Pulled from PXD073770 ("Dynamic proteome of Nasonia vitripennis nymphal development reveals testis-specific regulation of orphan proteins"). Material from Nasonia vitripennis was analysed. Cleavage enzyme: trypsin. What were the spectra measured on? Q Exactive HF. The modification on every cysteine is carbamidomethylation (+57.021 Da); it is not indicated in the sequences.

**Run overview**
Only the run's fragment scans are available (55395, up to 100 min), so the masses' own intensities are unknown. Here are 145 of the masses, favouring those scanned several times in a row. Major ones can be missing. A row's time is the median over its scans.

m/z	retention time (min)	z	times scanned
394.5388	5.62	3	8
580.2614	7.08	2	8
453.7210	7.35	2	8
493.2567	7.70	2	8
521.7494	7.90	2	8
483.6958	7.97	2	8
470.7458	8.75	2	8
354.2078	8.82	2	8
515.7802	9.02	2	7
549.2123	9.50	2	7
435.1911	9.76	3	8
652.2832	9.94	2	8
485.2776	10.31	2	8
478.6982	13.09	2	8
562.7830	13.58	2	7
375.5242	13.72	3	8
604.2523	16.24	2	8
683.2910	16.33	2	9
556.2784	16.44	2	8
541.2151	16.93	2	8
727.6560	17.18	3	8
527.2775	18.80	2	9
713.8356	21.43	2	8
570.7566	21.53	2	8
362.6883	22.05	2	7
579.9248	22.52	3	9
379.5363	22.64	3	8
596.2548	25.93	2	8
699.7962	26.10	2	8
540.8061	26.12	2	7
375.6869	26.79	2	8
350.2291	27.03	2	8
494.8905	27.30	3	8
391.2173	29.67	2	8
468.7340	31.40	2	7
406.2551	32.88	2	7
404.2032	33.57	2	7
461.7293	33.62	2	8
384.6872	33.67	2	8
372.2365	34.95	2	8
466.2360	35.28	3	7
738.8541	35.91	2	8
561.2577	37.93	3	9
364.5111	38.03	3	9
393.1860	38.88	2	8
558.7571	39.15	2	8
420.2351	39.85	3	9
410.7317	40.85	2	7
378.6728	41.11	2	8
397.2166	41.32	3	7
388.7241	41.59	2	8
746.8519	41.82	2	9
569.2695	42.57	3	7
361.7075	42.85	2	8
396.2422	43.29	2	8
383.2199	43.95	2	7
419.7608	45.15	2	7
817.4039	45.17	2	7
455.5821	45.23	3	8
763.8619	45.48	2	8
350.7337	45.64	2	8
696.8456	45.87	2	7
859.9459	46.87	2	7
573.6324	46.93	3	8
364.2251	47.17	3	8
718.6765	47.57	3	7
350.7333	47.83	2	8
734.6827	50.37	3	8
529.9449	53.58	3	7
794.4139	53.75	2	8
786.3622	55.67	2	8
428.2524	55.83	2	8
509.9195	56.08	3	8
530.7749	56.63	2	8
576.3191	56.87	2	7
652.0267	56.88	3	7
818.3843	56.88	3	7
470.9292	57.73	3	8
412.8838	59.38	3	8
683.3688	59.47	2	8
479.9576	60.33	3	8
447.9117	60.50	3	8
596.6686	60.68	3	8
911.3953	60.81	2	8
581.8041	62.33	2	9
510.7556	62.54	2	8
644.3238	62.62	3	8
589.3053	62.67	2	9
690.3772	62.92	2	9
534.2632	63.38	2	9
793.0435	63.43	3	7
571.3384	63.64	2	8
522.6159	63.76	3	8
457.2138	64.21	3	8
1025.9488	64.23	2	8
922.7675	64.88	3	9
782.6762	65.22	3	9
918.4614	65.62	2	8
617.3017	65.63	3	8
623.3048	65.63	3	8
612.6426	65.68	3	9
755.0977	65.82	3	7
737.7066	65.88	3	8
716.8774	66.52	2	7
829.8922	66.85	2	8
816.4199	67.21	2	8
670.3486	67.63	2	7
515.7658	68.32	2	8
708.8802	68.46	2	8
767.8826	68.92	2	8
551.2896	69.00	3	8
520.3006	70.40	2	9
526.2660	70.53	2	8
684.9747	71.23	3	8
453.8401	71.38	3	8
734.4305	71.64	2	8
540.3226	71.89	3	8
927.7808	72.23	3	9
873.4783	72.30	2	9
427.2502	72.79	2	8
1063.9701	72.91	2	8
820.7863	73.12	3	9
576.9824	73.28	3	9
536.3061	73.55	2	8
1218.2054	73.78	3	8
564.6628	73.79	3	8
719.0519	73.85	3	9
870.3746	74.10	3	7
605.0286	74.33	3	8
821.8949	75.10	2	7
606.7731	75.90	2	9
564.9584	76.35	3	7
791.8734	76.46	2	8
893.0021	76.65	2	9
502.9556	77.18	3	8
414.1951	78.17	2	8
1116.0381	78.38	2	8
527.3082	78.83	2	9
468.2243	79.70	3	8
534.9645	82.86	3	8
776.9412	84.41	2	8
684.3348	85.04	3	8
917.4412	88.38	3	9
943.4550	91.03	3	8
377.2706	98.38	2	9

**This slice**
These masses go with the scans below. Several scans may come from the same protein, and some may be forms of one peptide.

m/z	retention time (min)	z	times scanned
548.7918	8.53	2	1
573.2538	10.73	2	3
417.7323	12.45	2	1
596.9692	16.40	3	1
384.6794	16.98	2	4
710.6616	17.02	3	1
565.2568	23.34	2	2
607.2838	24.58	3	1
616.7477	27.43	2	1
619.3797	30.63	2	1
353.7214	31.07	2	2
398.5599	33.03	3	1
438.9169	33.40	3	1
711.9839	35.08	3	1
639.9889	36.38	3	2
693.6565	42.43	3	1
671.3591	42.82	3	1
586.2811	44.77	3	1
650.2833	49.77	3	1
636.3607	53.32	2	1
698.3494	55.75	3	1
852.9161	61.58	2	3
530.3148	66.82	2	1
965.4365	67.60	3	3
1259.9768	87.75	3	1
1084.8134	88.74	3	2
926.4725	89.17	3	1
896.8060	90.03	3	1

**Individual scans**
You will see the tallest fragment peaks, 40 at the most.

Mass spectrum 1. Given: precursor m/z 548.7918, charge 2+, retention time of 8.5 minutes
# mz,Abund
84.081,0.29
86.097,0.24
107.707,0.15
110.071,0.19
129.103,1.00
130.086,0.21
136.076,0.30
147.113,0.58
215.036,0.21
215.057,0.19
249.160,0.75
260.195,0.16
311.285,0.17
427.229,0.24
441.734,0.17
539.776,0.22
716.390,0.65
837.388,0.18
Interpretation: unidentified

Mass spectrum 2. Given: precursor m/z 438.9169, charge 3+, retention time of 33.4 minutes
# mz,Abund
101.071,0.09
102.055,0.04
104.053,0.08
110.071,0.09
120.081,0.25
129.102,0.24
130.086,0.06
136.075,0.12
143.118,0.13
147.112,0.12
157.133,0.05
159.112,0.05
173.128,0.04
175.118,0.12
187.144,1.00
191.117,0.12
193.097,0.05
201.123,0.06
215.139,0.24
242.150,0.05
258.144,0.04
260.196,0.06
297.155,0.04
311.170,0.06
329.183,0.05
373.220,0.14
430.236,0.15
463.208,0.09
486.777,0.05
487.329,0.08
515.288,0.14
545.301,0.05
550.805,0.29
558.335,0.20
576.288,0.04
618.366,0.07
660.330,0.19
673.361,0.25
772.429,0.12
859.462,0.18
Interpretation: TLAGLSVDGKPTR
How sure: 0.99
Explained peaks: a2 at 187.144 | y11^2 at 550.805 | y6 at 673.361 | b2 at 215.139 | y5 at 558.335 | y8 at 859.462 | y8^2 at 430.236 | y10^2 at 515.288 | y3 at 373.220 | y1 at 175.118 | y7 at 772.429 | LS internal at 201.123 | y9^2 at 486.777 | LAG internal at 242.150 | AGLS internal at 329.183 | LS-CO internal at 173.128 | GLS internal at 258.144

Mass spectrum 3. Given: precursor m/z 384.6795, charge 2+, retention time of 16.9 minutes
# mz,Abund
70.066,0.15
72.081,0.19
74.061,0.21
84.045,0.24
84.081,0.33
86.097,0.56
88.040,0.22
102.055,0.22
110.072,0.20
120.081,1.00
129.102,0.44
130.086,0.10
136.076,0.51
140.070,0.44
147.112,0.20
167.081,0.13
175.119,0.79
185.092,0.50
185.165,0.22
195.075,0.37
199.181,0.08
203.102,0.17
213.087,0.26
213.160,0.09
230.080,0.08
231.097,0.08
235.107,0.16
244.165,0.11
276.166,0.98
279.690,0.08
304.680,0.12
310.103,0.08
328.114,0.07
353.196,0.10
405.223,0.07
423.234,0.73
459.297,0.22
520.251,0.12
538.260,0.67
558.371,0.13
Interpretation: no reliable match

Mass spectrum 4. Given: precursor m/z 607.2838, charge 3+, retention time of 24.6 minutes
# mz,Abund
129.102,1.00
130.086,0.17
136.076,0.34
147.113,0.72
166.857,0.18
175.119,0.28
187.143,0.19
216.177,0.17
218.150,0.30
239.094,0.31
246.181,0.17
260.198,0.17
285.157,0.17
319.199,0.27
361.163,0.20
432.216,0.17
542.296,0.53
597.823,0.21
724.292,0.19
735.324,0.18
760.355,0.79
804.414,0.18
Interpretation: no confident match

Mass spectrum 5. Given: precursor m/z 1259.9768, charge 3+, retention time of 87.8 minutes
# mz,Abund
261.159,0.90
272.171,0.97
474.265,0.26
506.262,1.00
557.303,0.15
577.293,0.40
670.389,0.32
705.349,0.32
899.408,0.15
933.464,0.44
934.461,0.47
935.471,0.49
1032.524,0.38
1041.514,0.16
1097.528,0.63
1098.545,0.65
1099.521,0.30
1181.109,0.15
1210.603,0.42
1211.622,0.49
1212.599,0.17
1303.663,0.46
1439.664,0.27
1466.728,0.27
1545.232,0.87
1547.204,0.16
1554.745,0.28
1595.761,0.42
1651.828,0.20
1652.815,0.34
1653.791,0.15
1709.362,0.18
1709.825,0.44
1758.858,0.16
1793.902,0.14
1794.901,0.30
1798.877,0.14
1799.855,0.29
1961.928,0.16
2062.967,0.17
Interpretation: unidentified

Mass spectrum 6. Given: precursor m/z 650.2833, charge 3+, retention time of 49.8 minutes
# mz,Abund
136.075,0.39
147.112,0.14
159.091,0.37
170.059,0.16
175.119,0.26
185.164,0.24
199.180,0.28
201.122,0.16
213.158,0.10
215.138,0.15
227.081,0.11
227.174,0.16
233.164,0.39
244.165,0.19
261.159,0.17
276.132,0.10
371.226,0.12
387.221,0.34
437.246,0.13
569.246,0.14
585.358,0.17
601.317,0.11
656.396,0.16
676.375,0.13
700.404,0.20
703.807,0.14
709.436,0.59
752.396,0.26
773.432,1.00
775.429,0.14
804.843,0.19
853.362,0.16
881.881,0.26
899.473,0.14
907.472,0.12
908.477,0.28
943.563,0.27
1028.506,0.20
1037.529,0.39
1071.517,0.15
Interpretation: WGPSDDEGSEHSLDYVR
How sure: 0.90
Explained peaks: imm. Y at 136.075 | imm. W at 159.091 | y6 at 752.396 | y1 at 175.119 | y16^2 at 881.881 | y14^2 at 804.843 | y15^2 at 853.362 | y15^3 at 569.246 | y12^2 at 703.807 | y3 at 437.246

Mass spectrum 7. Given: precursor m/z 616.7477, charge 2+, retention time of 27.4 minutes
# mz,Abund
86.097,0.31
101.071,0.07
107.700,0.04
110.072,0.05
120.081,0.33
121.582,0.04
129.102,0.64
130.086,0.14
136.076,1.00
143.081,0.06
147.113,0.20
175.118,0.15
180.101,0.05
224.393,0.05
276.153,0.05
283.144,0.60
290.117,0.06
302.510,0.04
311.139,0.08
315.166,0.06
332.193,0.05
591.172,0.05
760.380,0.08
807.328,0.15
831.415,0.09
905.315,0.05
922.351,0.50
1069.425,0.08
Interpretation: YFDDCAENAK
How sure: 0.99
Explained peaks: imm. Y at 136.076 | y1-H2O at 129.102 | a2 at 283.144 | y8 at 922.351 | imm. F at 120.081 | y1 at 147.113 | y7 at 807.328 | y1-NH3 at 130.086 | y9 at 1069.425 | b2 at 311.139 | y3-NH3 at 315.166 | y3 at 332.193

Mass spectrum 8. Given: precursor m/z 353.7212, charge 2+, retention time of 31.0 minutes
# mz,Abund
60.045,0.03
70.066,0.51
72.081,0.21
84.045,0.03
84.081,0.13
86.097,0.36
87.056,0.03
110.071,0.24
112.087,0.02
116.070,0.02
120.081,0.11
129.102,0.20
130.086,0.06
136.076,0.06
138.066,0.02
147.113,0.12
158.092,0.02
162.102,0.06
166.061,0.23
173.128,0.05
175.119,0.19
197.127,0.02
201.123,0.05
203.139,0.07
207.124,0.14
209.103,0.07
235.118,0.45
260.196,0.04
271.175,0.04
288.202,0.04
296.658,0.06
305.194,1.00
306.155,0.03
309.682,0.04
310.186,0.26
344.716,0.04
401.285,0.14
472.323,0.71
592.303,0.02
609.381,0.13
Interpretation: no confident match

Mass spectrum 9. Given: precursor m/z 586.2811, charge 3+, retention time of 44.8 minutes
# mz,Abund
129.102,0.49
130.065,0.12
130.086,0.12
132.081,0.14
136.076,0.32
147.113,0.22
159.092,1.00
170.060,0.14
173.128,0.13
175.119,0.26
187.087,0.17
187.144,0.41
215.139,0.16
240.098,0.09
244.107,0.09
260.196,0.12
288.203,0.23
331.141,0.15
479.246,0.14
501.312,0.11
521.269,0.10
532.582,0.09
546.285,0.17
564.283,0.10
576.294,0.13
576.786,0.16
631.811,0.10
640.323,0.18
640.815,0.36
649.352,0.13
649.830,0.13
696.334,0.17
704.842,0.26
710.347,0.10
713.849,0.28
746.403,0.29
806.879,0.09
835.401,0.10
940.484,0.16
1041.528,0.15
Interpretation: SGWEQQTGHSIEELR
How sure: 0.99
Explained peaks: imm. W at 159.092 | y11-NH3^2 at 640.815 | y6 at 746.403 | y12^2 at 713.849 | y12-H2O^2 at 704.842 | y1 at 175.119 | y2 at 288.203 | y11-H2O^2 at 640.323 | y4 at 546.285 | y10-NH3^2 at 576.786 | y8 at 940.484 | y9 at 1041.528 | b3 at 331.141 | y10-H2O^2 at 576.294 | y9^2 at 521.269 | y14^2 at 835.401 | GW internal at 244.107

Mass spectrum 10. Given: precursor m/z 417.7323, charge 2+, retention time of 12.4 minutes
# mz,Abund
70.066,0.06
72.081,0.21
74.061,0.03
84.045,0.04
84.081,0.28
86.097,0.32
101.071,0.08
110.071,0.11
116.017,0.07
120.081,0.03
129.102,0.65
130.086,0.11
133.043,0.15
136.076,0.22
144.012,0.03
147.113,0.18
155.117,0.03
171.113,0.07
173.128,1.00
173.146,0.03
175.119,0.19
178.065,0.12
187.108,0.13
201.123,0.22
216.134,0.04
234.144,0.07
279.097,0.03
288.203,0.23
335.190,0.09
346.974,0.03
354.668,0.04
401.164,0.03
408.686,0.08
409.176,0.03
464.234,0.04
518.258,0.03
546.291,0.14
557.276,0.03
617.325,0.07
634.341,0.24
Interpretation: TVAVETSK
How sure: 0.99
Explained peaks: a2 at 173.128 | y1-H2O at 129.102 | imm. K-NH3 at 84.081 | y6 at 634.341 | b2 at 201.123 | imm. V at 72.081 | y1 at 147.113 | y1-NH3 at 130.086 | y3 at 335.190 | y2 at 234.144 | VA internal at 171.113 | y2-H2O at 216.134 | y4 at 464.234 | imm. E-H2O at 84.045 | a1 at 74.061

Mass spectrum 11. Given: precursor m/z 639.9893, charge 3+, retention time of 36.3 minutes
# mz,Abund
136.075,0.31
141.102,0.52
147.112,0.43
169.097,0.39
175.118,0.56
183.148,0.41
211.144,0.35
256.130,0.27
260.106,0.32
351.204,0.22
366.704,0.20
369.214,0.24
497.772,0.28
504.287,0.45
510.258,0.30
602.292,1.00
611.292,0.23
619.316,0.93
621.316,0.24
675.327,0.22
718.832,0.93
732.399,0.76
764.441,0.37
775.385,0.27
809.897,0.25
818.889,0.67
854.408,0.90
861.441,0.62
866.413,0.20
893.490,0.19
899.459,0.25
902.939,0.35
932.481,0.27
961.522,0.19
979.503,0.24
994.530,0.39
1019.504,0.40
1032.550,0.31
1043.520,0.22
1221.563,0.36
Interpretation: LPASLSQSDSAELDSNKR
How sure: 0.99
Explained peaks: y5-NH3 at 602.292 | y5 at 619.316 | y13^2 at 718.832 | y16^2 at 854.408 | y6 at 732.399 | y15^2 at 818.889 | y7 at 861.441 | y1 at 175.118 | PA-CO internal at 141.102 | y4 at 504.287 | a2 at 183.148 | y9 at 1019.504 | PA internal at 169.097 | y11 at 1221.563 | b2 at 211.144 | y17^2 at 902.939 | y9^2 at 510.258 | y8 at 932.481 | y14^2 at 775.385 | PAS internal at 256.130 | b9 at 899.459 | y15-H2O^2 at 809.897 | b4 at 369.214 | y11^2 at 611.292 | b4-H2O at 351.204 | y12^2 at 675.327 | y6^2 at 366.704

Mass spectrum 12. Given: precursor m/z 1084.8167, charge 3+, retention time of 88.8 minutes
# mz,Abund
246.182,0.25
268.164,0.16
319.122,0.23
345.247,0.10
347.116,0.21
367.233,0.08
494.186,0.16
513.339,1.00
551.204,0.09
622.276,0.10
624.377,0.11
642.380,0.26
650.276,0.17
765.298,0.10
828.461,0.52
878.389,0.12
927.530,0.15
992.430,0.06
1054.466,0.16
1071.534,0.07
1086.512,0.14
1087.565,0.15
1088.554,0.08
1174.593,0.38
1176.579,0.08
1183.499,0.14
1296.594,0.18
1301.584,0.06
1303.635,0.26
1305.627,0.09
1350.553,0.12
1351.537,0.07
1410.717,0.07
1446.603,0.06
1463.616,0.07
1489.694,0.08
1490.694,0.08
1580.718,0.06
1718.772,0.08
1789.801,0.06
Interpretation: CWFGVDINNEDIADNWESCVWEPAVVK
How sure: 0.99
Explained peaks: y5 at 513.339 | y7 at 828.461 | y10 at 1174.593 | y11 at 1303.635 | y6 at 642.380 | y2 at 246.182 | a2 at 319.122 | b2 at 347.116 | b5 at 650.276 | PAV internal at 268.164 | b3 at 494.186 | y8 at 927.530 | y9 at 1087.565 | b11 at 1350.553 | b7 at 878.389 | y6-H2O at 624.377 | a5 at 622.276 | y3 at 345.247 | b6 at 765.298 | b4 at 551.204 | PAVV internal at 367.233 | y12 isotope at 1490.694 | y14 at 1718.772 | y12 at 1489.694 | b12 at 1463.616 | b12-NH3 at 1446.603 | y15 at 1789.801 | b8 at 992.430

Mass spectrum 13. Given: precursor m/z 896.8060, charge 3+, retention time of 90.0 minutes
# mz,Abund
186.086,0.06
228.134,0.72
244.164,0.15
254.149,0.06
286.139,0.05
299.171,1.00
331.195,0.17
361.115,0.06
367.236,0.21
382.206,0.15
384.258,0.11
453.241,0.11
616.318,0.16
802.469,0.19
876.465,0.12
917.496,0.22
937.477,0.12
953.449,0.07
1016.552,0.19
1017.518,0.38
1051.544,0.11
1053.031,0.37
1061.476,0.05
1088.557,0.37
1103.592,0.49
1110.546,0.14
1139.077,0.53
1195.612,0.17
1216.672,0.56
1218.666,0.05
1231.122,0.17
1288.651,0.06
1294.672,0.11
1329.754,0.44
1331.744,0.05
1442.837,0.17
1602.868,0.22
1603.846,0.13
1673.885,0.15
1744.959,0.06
Interpretation: INALTAACEAACLILSVDETIKSPK
How sure: 0.99
Explained peaks: b3 at 299.171 | b2 at 228.134 | y11 at 1216.672 | y21^2 at 1139.077 | y10 at 1103.592 | y12 at 1329.754 | y18^2 at 1017.518 | y19^2 at 1053.031 | y20^2 at 1088.557 | y8 at 917.496 | y14 at 1602.868 | y9 at 1016.552 | y7 at 802.469 | y23^2 at 1231.122 | y13 at 1442.837 | y22^2 at 1195.612 | y3 at 331.195 | y2 at 244.164 | y15 at 1673.885 | y16 at 1744.959 | ACE internal at 361.115 | NA internal at 186.086

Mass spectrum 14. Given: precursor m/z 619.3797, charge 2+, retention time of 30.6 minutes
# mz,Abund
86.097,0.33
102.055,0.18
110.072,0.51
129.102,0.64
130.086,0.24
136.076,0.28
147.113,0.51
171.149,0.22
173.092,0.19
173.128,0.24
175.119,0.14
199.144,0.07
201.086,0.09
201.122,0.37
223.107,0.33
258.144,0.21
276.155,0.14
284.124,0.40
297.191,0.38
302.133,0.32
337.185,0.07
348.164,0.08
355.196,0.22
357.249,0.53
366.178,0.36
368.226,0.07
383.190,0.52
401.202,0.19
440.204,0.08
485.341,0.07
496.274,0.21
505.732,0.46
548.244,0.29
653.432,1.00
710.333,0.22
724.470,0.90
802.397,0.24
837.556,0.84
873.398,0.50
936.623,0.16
Interpretation: EATVLAPAKPLK
How sure: 0.99
Explained peaks: y6 at 653.432 | y7 at 724.470 | y8 at 837.556 | y1-H2O at 129.102 | y3 at 357.249 | b4-H2O at 383.190 | y1 at 147.113 | b3-H2O at 284.124 | PAK internal at 297.191 | TV internal at 201.122 | imm. L/I at 86.097 | b3 at 302.133 | TV-CO internal at 173.128 | y1-NH3 at 130.086 | b5-H2O at 496.274 | a2 at 173.092 | b4 at 401.202 | a1 at 102.055 | y9 at 936.623 | b2 at 201.086 | APAK internal at 368.226 | y4 at 485.341

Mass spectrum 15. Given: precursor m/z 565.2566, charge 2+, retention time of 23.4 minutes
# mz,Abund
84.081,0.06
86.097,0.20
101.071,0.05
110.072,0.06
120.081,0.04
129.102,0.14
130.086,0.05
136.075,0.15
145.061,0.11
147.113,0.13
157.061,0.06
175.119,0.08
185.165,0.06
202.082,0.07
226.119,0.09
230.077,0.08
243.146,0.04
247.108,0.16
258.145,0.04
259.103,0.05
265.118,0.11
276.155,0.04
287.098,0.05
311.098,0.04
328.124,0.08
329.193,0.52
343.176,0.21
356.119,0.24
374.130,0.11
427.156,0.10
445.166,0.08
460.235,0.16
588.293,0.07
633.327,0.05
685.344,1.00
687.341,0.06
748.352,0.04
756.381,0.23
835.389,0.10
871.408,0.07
Interpretation: SGGGDAPQMPGR
How sure: 0.99
Explained peaks: y6 at 685.344 | y3 at 329.193 | b5-H2O at 356.119 | y7 at 756.381 | y6^2 at 343.176 | y4 at 460.235 | b5 at 374.130 | b2 at 145.061 | b6-H2O at 427.156 | PQ internal at 226.119 | GGD internal at 230.077 | b6 at 445.166 | y1 at 175.119 | y8 at 871.408 | y5 at 588.293 | b3 at 202.082 | GGGD internal at 287.098 | imm. Q at 101.071 | b4 at 259.103

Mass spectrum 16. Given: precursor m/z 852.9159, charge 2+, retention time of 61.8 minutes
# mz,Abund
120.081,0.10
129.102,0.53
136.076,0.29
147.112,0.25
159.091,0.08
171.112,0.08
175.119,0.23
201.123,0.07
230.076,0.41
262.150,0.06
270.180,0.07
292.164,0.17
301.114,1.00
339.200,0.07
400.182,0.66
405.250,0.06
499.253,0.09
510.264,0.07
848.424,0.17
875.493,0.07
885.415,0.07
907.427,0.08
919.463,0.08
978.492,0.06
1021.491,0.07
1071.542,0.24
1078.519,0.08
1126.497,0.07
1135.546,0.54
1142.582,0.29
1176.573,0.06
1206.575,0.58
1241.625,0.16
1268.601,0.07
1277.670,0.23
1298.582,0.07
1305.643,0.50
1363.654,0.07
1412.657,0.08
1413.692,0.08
Interpretation: NDAVVAGGGAIEM[+15.9949]ELSR
How sure: 0.99
Explained peaks: b3 at 301.114 | b4 at 400.182 | y12 at 1206.575 | y11 at 1135.546 | y13 at 1305.643 | b2 at 230.076 | y12-CH4SO at 1142.582 | y11-CH4SO at 1071.542 | y1 at 175.119 | b5 at 499.253 | y10 at 1078.519 | AV internal at 171.112 | y9 at 1021.491 | LS internal at 201.123 | AVV internal at 270.180 | y2 at 262.150

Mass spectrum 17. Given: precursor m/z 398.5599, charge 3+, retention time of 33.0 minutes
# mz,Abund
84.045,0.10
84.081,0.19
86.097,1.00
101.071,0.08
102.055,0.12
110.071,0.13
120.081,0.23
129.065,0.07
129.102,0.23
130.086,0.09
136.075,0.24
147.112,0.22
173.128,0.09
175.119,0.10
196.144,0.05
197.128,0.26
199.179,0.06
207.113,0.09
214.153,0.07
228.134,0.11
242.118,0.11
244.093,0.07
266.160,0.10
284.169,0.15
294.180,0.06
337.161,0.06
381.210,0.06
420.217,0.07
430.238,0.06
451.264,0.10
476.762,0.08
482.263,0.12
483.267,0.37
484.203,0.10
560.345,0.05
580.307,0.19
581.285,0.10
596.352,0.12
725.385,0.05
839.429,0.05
Interpretation: QILNEIAQHK
How sure: 0.99
Explained peaks: imm. L/I at 86.097 | y4 at 483.267 | y1-H2O at 129.102 | y1 at 147.112 | b5-H2O at 580.307 | imm. K-NH3 at 84.081 | y2 at 284.169 | imm. H at 110.071 | imm. E at 102.055 | y5 at 596.352 | LN internal at 228.134 | y2-H2O at 266.160 | b4-H2O at 451.264 | b5-NH3 at 581.285 | imm. E-H2O at 84.045 | y1-NH3 at 130.086 | y8^2 at 476.762 | a1 at 101.071 | y7^2 at 420.217 | a2 at 214.153 | NE internal at 244.093 | AQH internal at 337.161 | y7 at 839.429 | y6 at 725.385

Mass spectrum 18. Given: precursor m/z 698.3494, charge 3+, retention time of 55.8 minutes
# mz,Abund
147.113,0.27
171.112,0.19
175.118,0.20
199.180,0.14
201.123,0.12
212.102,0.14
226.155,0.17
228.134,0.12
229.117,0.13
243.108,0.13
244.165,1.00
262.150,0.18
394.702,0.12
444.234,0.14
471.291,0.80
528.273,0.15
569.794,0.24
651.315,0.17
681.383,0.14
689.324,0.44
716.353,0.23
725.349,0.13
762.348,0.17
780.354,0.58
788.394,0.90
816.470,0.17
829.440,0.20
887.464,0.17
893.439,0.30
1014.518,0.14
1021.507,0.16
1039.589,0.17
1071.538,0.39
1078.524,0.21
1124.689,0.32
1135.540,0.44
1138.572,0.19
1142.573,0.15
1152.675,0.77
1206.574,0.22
Relative to scan 16, this peptide measures about 388.21 Da heavier. Recurring here: scan 16's y1, y2, y9, y10, y11 and y12. Moved by the same mass: scan 16's b3 to 689.324 (b6 here), b4 to 788.394 (b7 here), b5 to 887.464 (b8 here).
Interpretation: M[+15.9949]IKNDAVVAGGGAIEM[+15.9949]ELSR
How sure: 0.99
Explained peaks: b7 at 788.394 | y6 at 780.354 | y11 at 1135.540 | b6 at 689.324 | y11-CH4SO at 1071.538 | y7 at 893.439 | y6-CH4SO at 716.353 | y12 at 1206.574 | y10 at 1078.524 | y7-CH4SO at 829.440 | y1 at 175.118 | AV internal at 171.112 | y2 at 262.150 | y5 at 651.315 | y6-H2O at 762.348 | b8 at 887.464 | y9 at 1021.507 | y12-CH4SO at 1142.573 | b8^2 at 444.234 | y10-CH4SO at 1014.518 | AGGG internal at 243.108 | b7^2 at 394.702 | VAG internal at 228.134 | LS internal at 201.123

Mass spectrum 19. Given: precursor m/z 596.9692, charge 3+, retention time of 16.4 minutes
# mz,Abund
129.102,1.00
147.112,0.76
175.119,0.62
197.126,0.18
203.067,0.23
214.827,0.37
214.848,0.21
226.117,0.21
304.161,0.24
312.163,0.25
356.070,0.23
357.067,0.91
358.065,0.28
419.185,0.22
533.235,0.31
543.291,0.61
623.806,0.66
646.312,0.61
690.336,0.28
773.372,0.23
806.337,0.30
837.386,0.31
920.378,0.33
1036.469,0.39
Interpretation: VSNKNPLAQM[+15.9949]EEEKR
How sure: 0.90
Explained peaks: y10^2 at 623.806 | y1 at 175.119 | b5 at 543.291 | y8 at 1036.469 | y6 at 837.386 | y5 at 690.336 | b6-NH3^2 at 312.163 | y6-CH4SO at 773.372 | y6^2 at 419.185

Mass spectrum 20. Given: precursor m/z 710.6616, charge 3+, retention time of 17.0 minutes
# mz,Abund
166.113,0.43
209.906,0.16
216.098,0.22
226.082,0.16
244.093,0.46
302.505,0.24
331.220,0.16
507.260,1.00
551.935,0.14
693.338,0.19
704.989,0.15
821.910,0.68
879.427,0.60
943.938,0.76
Interpretation: NEEDGSIKEDSPTPGQDRR
How sure: 0.90
Explained peaks: y9^2 at 507.260 | y17^2 at 943.938 | y15^2 at 821.910 | y16^2 at 879.427 | b2 at 244.093 | y2^2 at 166.113 | a2 at 216.098 | y12^2 at 693.338 | b2-H2O at 226.082 | y2 at 331.220 | p-NH3^3 at 704.989

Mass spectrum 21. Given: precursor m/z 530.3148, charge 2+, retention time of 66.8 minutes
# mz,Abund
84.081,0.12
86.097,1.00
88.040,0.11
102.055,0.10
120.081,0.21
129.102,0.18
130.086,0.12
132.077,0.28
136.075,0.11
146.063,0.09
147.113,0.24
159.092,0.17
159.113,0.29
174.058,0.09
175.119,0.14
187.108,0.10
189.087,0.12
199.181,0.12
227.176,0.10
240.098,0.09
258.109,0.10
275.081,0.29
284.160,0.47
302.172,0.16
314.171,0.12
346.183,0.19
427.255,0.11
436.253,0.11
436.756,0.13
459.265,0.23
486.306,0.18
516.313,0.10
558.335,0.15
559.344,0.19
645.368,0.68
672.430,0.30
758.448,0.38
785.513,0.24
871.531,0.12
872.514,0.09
Interpretation: STLLSVLGNR
How sure: 0.90
Explained peaks: imm. L/I at 86.097 | y6 at 645.368 | b3-H2O at 284.160 | y7 at 758.448 | SV-CO internal at 159.113 | y4 at 459.265 | y3 at 346.183 | b3 at 302.172 | y5 at 558.335 | y1 at 175.119 | LL-CO internal at 199.181 | y8 at 871.531 | b2 at 189.087 | LL internal at 227.176 | SV internal at 187.108

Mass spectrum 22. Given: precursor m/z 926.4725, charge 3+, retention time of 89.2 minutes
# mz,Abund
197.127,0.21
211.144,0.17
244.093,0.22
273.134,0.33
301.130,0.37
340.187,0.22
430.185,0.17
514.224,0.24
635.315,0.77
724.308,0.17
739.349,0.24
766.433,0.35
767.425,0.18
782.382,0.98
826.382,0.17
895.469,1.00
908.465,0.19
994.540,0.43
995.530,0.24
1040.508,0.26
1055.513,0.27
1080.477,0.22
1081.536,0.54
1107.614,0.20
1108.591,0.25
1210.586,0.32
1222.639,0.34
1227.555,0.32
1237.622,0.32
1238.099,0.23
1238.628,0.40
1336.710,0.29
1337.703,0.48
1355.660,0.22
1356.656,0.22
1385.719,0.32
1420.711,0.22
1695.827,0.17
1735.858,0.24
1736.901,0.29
Interpretation: ITSPGANYHVPAFPLEWLFPSFER with an M+2 precursor
How sure: 0.90
Explained peaks: y7 at 895.469 | y6 at 782.382 | y5 at 635.315 | y8 at 1081.536 | y9 at 1210.586 | y21^2 at 1237.622 | b10 at 1040.508 | y14 at 1735.858 | PLE internal at 340.187 | y11 at 1420.711 | b13 isotope at 1356.656 | b13 at 1355.660 | b2-H2O at 197.127

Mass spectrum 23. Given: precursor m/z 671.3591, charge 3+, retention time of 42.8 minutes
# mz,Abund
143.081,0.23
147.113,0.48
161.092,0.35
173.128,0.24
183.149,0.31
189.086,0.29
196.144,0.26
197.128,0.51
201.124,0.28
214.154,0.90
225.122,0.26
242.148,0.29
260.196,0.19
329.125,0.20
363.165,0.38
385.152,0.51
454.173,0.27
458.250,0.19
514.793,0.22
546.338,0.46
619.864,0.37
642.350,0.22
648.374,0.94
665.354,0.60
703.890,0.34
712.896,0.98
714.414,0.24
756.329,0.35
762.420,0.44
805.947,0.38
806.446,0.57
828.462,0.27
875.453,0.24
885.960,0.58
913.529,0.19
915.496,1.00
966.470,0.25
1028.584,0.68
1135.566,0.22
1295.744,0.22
Interpretation: QICSVEGPILSNSRPVQK
How sure: 0.99
Explained peaks: y8 at 915.496 | y13^2 at 712.896 | y12^2 at 648.374 | a2 at 214.154 | y9 at 1028.584 | p-H2O^3 at 665.354 | y16^2 at 885.960 | y15^2 isotope at 806.446 | b3-NH3 at 385.152 | PV internal at 197.128 | y1 at 147.113 | y14^2 at 762.420 | y15^2 at 805.947 | y11^2 at 619.864 | b7-H2O at 756.329 | y13-H2O^2 at 703.890 | b2 at 242.148 | LS internal at 201.124 | y7 at 828.462 | b2-NH3 at 225.122 | b9-H2O at 966.470 | LS-CO internal at 173.128 | y6 at 714.414 | y12 at 1295.744 | y9^2 at 514.793 | y8^2 at 458.250

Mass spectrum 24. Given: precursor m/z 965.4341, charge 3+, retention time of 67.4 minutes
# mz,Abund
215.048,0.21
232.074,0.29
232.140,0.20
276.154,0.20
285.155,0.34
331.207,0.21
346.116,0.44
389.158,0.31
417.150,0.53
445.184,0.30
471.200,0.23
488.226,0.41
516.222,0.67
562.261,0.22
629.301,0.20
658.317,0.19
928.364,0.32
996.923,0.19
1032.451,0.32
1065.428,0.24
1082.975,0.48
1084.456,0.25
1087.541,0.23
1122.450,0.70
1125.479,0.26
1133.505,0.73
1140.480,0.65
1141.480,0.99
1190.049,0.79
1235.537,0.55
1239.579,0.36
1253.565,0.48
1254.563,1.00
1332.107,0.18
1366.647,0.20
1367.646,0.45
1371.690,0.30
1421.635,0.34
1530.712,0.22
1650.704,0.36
Interpretation: ACGGAVITTANDINDSVLGHCESFEEK
How sure: 0.99
Explained peaks: y21^2 at 1190.049 | y20^2 at 1133.505 | y9 at 1122.450 | b6 at 516.222 | y10 at 1235.537 | b5 at 417.150 | y19^2 at 1082.975 | b4 at 346.116 | a6 at 488.226 | y14 at 1650.704 | y22^2 at 1239.579 | y12 at 1421.635 | y18^2 at 1032.451 | y7 at 928.364 | a5 at 389.158 | b2 at 232.074 | y8 at 1065.428 | y2 at 276.154 | b7 at 629.301 | y17^2 at 996.923 | y25^2 at 1332.107
Probable co-eluting peptide: ANVNYILGEESEYDVGR/2 at m/z 964.46, with y2 at 232.140 | b3 at 285.155 | y3 at 331.207 | b5 at 562.261 | y10 at 1140.480 | y11 at 1253.565 | y12 at 1366.647

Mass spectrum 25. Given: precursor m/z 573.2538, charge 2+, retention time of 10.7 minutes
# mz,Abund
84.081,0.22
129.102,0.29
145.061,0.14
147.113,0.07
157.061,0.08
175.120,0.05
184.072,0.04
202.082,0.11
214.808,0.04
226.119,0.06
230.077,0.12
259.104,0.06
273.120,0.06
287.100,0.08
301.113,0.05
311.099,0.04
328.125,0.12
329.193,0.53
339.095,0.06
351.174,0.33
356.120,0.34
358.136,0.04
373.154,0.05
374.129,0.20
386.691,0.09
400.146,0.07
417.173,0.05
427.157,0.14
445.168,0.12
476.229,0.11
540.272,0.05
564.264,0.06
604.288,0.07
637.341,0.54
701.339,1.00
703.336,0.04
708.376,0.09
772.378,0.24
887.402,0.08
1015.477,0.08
Relative to scan 15, the neutral mass is about 15.99 Da heavier. Shared peaks include scan 15's b2, b3, b4, b5, b6, y1 and y3. Moved by the same mass, divided by the ion's charge: that scan's y4 to 476.229, y5 to 604.288, y6 to 701.339, y6^2 to 351.174, y7 to 772.378.
Interpretation: SGGGDAPQM[+15.9949]PGR
How sure: 0.99
Explained peaks: y6 at 701.339 | y6-CH4SO at 637.341 | y3 at 329.193 | b5-H2O at 356.120 | y6^2 at 351.174 | y7 at 772.378 | b5 at 374.129 | b2 at 145.061 | b6-H2O at 427.157 | b6 at 445.168 | GGD internal at 230.077 | y4 at 476.229 | b3 at 202.082 | y7^2 at 386.691 | y7-CH4SO at 708.376 | y8 at 887.402 | GGGD internal at 287.100 | y5 at 604.288 | b4 at 259.104 | PQ internal at 226.119 | PQM[+15.9949] internal at 373.154 | y1 at 175.120 | a6 at 417.173 | GGDA internal at 301.113 | b3-H2O at 184.072

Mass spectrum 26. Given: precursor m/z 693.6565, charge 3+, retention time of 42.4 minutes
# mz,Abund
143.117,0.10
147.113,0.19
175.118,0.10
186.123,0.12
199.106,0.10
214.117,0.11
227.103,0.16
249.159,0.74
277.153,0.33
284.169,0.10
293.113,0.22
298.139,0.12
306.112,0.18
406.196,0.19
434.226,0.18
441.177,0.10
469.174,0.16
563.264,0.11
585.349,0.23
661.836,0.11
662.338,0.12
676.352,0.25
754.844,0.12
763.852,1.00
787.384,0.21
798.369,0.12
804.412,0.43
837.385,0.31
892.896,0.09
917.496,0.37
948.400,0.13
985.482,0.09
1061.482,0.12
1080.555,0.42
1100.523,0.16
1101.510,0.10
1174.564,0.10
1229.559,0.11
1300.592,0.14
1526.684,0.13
Interpretation: IYEFPEAEDEEDSKLHK
How sure: 0.99
Explained peaks: y13^2 at 763.852 | a2 at 249.159 | b2 at 277.153 | y14^2 at 837.385 | YE internal at 293.113 | y1 at 147.113 | b3 at 406.196 | y9 at 1100.523 | PE internal at 227.103 | y11 at 1300.592 | y13 at 1526.684 | PEA internal at 298.139 | y13-H2O^2 at 754.844 | y10 at 1229.559 | y2 at 284.169 | PE-CO internal at 199.106 | y8 at 985.482 | y15-H2O^2 at 892.896
Probable co-eluting peptide: ASM[+15.9949]YIQLESAEK/2 at m/z 693.33, with b3 at 306.112 | y4 at 434.226 | b4 at 469.174 | y5 at 563.264 | y6 at 676.352 | y7 at 804.412 | y8 at 917.496 | y9 at 1080.555

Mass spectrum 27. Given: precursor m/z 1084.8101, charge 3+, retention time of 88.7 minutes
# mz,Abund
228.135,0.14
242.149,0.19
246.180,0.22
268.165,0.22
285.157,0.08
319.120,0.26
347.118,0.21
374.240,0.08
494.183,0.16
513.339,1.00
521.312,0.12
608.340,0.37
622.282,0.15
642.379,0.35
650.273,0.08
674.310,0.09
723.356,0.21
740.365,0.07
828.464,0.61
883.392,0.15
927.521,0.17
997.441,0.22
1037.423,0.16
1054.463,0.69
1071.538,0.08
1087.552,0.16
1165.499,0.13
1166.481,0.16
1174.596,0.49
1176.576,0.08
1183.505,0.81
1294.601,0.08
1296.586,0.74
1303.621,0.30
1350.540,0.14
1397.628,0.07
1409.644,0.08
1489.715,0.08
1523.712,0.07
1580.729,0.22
Same precursor as scan 12 and at about the same time. Recurring here: that scan's y5, y6, y7, y8, y9, y10, y11 and y12.
Interpretation: CWFGVDINNEDIADNWESCVWEPAVVK
How sure: 0.90
Explained peaks: y5 at 513.339 | y7 at 828.464 | y10 at 1174.596 | y6 at 642.379 | y11 at 1303.621 | a2 at 319.120 | y2 at 246.180 | PAV internal at 268.165 | b2 at 347.118 | y8 at 927.521 | b3 at 494.183 | y9 at 1087.552 | a5 at 622.282 | b11 at 1350.540 | IN internal at 228.135 | y12 at 1489.715 | b5 at 650.273

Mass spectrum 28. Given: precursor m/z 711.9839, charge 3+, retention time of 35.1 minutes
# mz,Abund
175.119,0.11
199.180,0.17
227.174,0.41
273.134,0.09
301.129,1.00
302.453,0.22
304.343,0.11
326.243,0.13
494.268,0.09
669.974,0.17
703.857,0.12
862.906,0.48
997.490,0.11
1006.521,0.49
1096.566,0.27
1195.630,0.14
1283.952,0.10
Interpretation: unassigned

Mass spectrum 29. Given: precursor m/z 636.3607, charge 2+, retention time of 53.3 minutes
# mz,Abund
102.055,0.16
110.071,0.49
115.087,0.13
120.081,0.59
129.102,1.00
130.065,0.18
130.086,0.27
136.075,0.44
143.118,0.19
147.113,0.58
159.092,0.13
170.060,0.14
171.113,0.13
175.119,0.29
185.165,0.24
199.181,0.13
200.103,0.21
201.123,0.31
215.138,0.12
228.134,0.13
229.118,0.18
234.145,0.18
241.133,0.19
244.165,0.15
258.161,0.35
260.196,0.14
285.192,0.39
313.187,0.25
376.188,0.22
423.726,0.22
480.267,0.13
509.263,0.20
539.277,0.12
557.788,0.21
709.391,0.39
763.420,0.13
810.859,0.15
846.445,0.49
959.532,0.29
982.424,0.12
Interpretation: AAGILHGLGFTSK
How sure: 0.99
Explained peaks: y1-H2O at 129.102 | imm. F at 120.081 | y1 at 147.113 | imm. H at 110.071 | y8 at 846.445 | a4 at 285.192 | y7 at 709.391 | y9 at 959.532 | y1-NH3 at 130.086 | b4 at 313.187 | y8^2 at 423.726 | b3 at 200.103 | GI-CO internal at 143.118 | y2 at 234.145 | a2 at 115.087 | GLG internal at 228.134 | y9^2 at 480.267 | GI internal at 171.113 | y5 at 539.277

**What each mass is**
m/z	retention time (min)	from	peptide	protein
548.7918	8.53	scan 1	unassigned	-
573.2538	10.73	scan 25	SGGGDAPQM[+15.9949]PGR	T-complex protein 1 subunit eta (A0A7M6UCQ1)
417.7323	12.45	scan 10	TVAVETSK	Septin-type G domain-containing protein (A0A7M7QZ50)
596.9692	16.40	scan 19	VSNKNPLAQM[+15.9949]EEEKR	Septin-type G domain-containing protein (A0A7M7QZ50)
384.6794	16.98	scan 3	unassigned	-
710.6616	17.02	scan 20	NEEDGSIKEDSPTPGQDRR	ATP-binding cassette sub-family F member 2 (A0A7M7IVS1)
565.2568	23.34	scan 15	SGGGDAPQMPGR	T-complex protein 1 subunit eta (A0A7M6UCQ1)
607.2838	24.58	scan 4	unassigned	-
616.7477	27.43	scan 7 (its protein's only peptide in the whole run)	YFDDCAENAK	Ceramide transfer protein (A0A7M7TC43) (rests on one peptide)
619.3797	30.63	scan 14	EATVLAPAKPLK	Alpha-carbonic anhydrase domain-containing protein (A0A7M7PX38)
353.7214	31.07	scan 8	unassigned	-
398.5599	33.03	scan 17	QILNEIAQHK	Septin-type G domain-containing protein (A0A7M7QZ50)
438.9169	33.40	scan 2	TLAGLSVDGKPTR	Septin-type G domain-containing protein (A0A7M7QZ50)
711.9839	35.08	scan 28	unassigned	-
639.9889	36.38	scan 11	LPASLSQSDSAELDSNKR	Septin-type G domain-containing protein (A0A7M7QZ50)
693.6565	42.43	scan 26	IYEFPEAEDEEDSKLHK	Septin-type G domain-containing protein (A0A7M7QZ50)
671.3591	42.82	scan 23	QICSVEGPILSNSRPVQK	Alpha-carbonic anhydrase domain-containing protein (A0A7M7PX38)
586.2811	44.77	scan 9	SGWEQQTGHSIEELR	Septin-type G domain-containing protein (A0A7M7QZ50)
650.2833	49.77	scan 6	WGPSDDEGSEHSLDYVR	Alpha-carbonic anhydrase domain-containing protein (A0A7M7PX38)
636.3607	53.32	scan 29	AAGILHGLGFTSK	ATP-binding cassette sub-family F member 2 (A0A7M7IVS1)
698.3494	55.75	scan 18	M[+15.9949]IKNDAVVAGGGAIEM[+15.9949]ELSR	T-complex protein 1 subunit eta (A0A7M6UCQ1)
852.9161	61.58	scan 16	NDAVVAGGGAIEM[+15.9949]ELSR	T-complex protein 1 subunit eta (A0A7M6UCQ1)
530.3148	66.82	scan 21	STLLSVLGNR	ATP-binding cassette sub-family F member 2 (A0A7M7IVS1)
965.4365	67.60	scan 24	ACGGAVITTANDINDSVLGHCESFEEK	T-complex protein 1 subunit eta (A0A7M6UCQ1)
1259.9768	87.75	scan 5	unassigned	-
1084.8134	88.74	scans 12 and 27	CWFGVDINNEDIADNWESCVWEPAVVK	T-complex protein 1 subunit eta (A0A7M6UCQ1)
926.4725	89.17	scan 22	ITSPGANYHVPAFPLEWLFPSFER with an M+2 precursor	Alpha-carbonic anhydrase domain-containing protein (A0A7M7PX38)
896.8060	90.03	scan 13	INALTAACEAACLILSVDETIKSPK	T-complex protein 1 subunit eta (A0A7M6UCQ1)

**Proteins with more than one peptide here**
- Scans 2, 9, 10, 11, 17, 19 and 26: 7 peptides of Septin-type G domain-containing protein (A0A7M7QZ50). These scans cover residues 206-223, 321-328, 441-450, 453-469, 544-571 and 636-650 of its 713 residues.
- Scans 6, 14, 22 and 23: 4 peptides of Alpha-carbonic anhydrase domain-containing protein (A0A7M7PX38). These scans cover residues 79-90, 142-158, 207-230 and 269-286 of its 296 residues.
- Scans 12, 13, 15, 16, 18, 24, 25 and 27: 6 peptides of T-complex protein 1 subunit eta (A0A7M6UCQ1). These scans cover residues 324-350, 398-417 and 472-535 of its 541 residues.
- Scans 20, 21 and 29: 3 peptides of ATP-binding cassette sub-family F member 2 (100122186, A0A7M7IVS1). These scans cover residues 33-51, 136-145 and 221-233 of its 637 residues.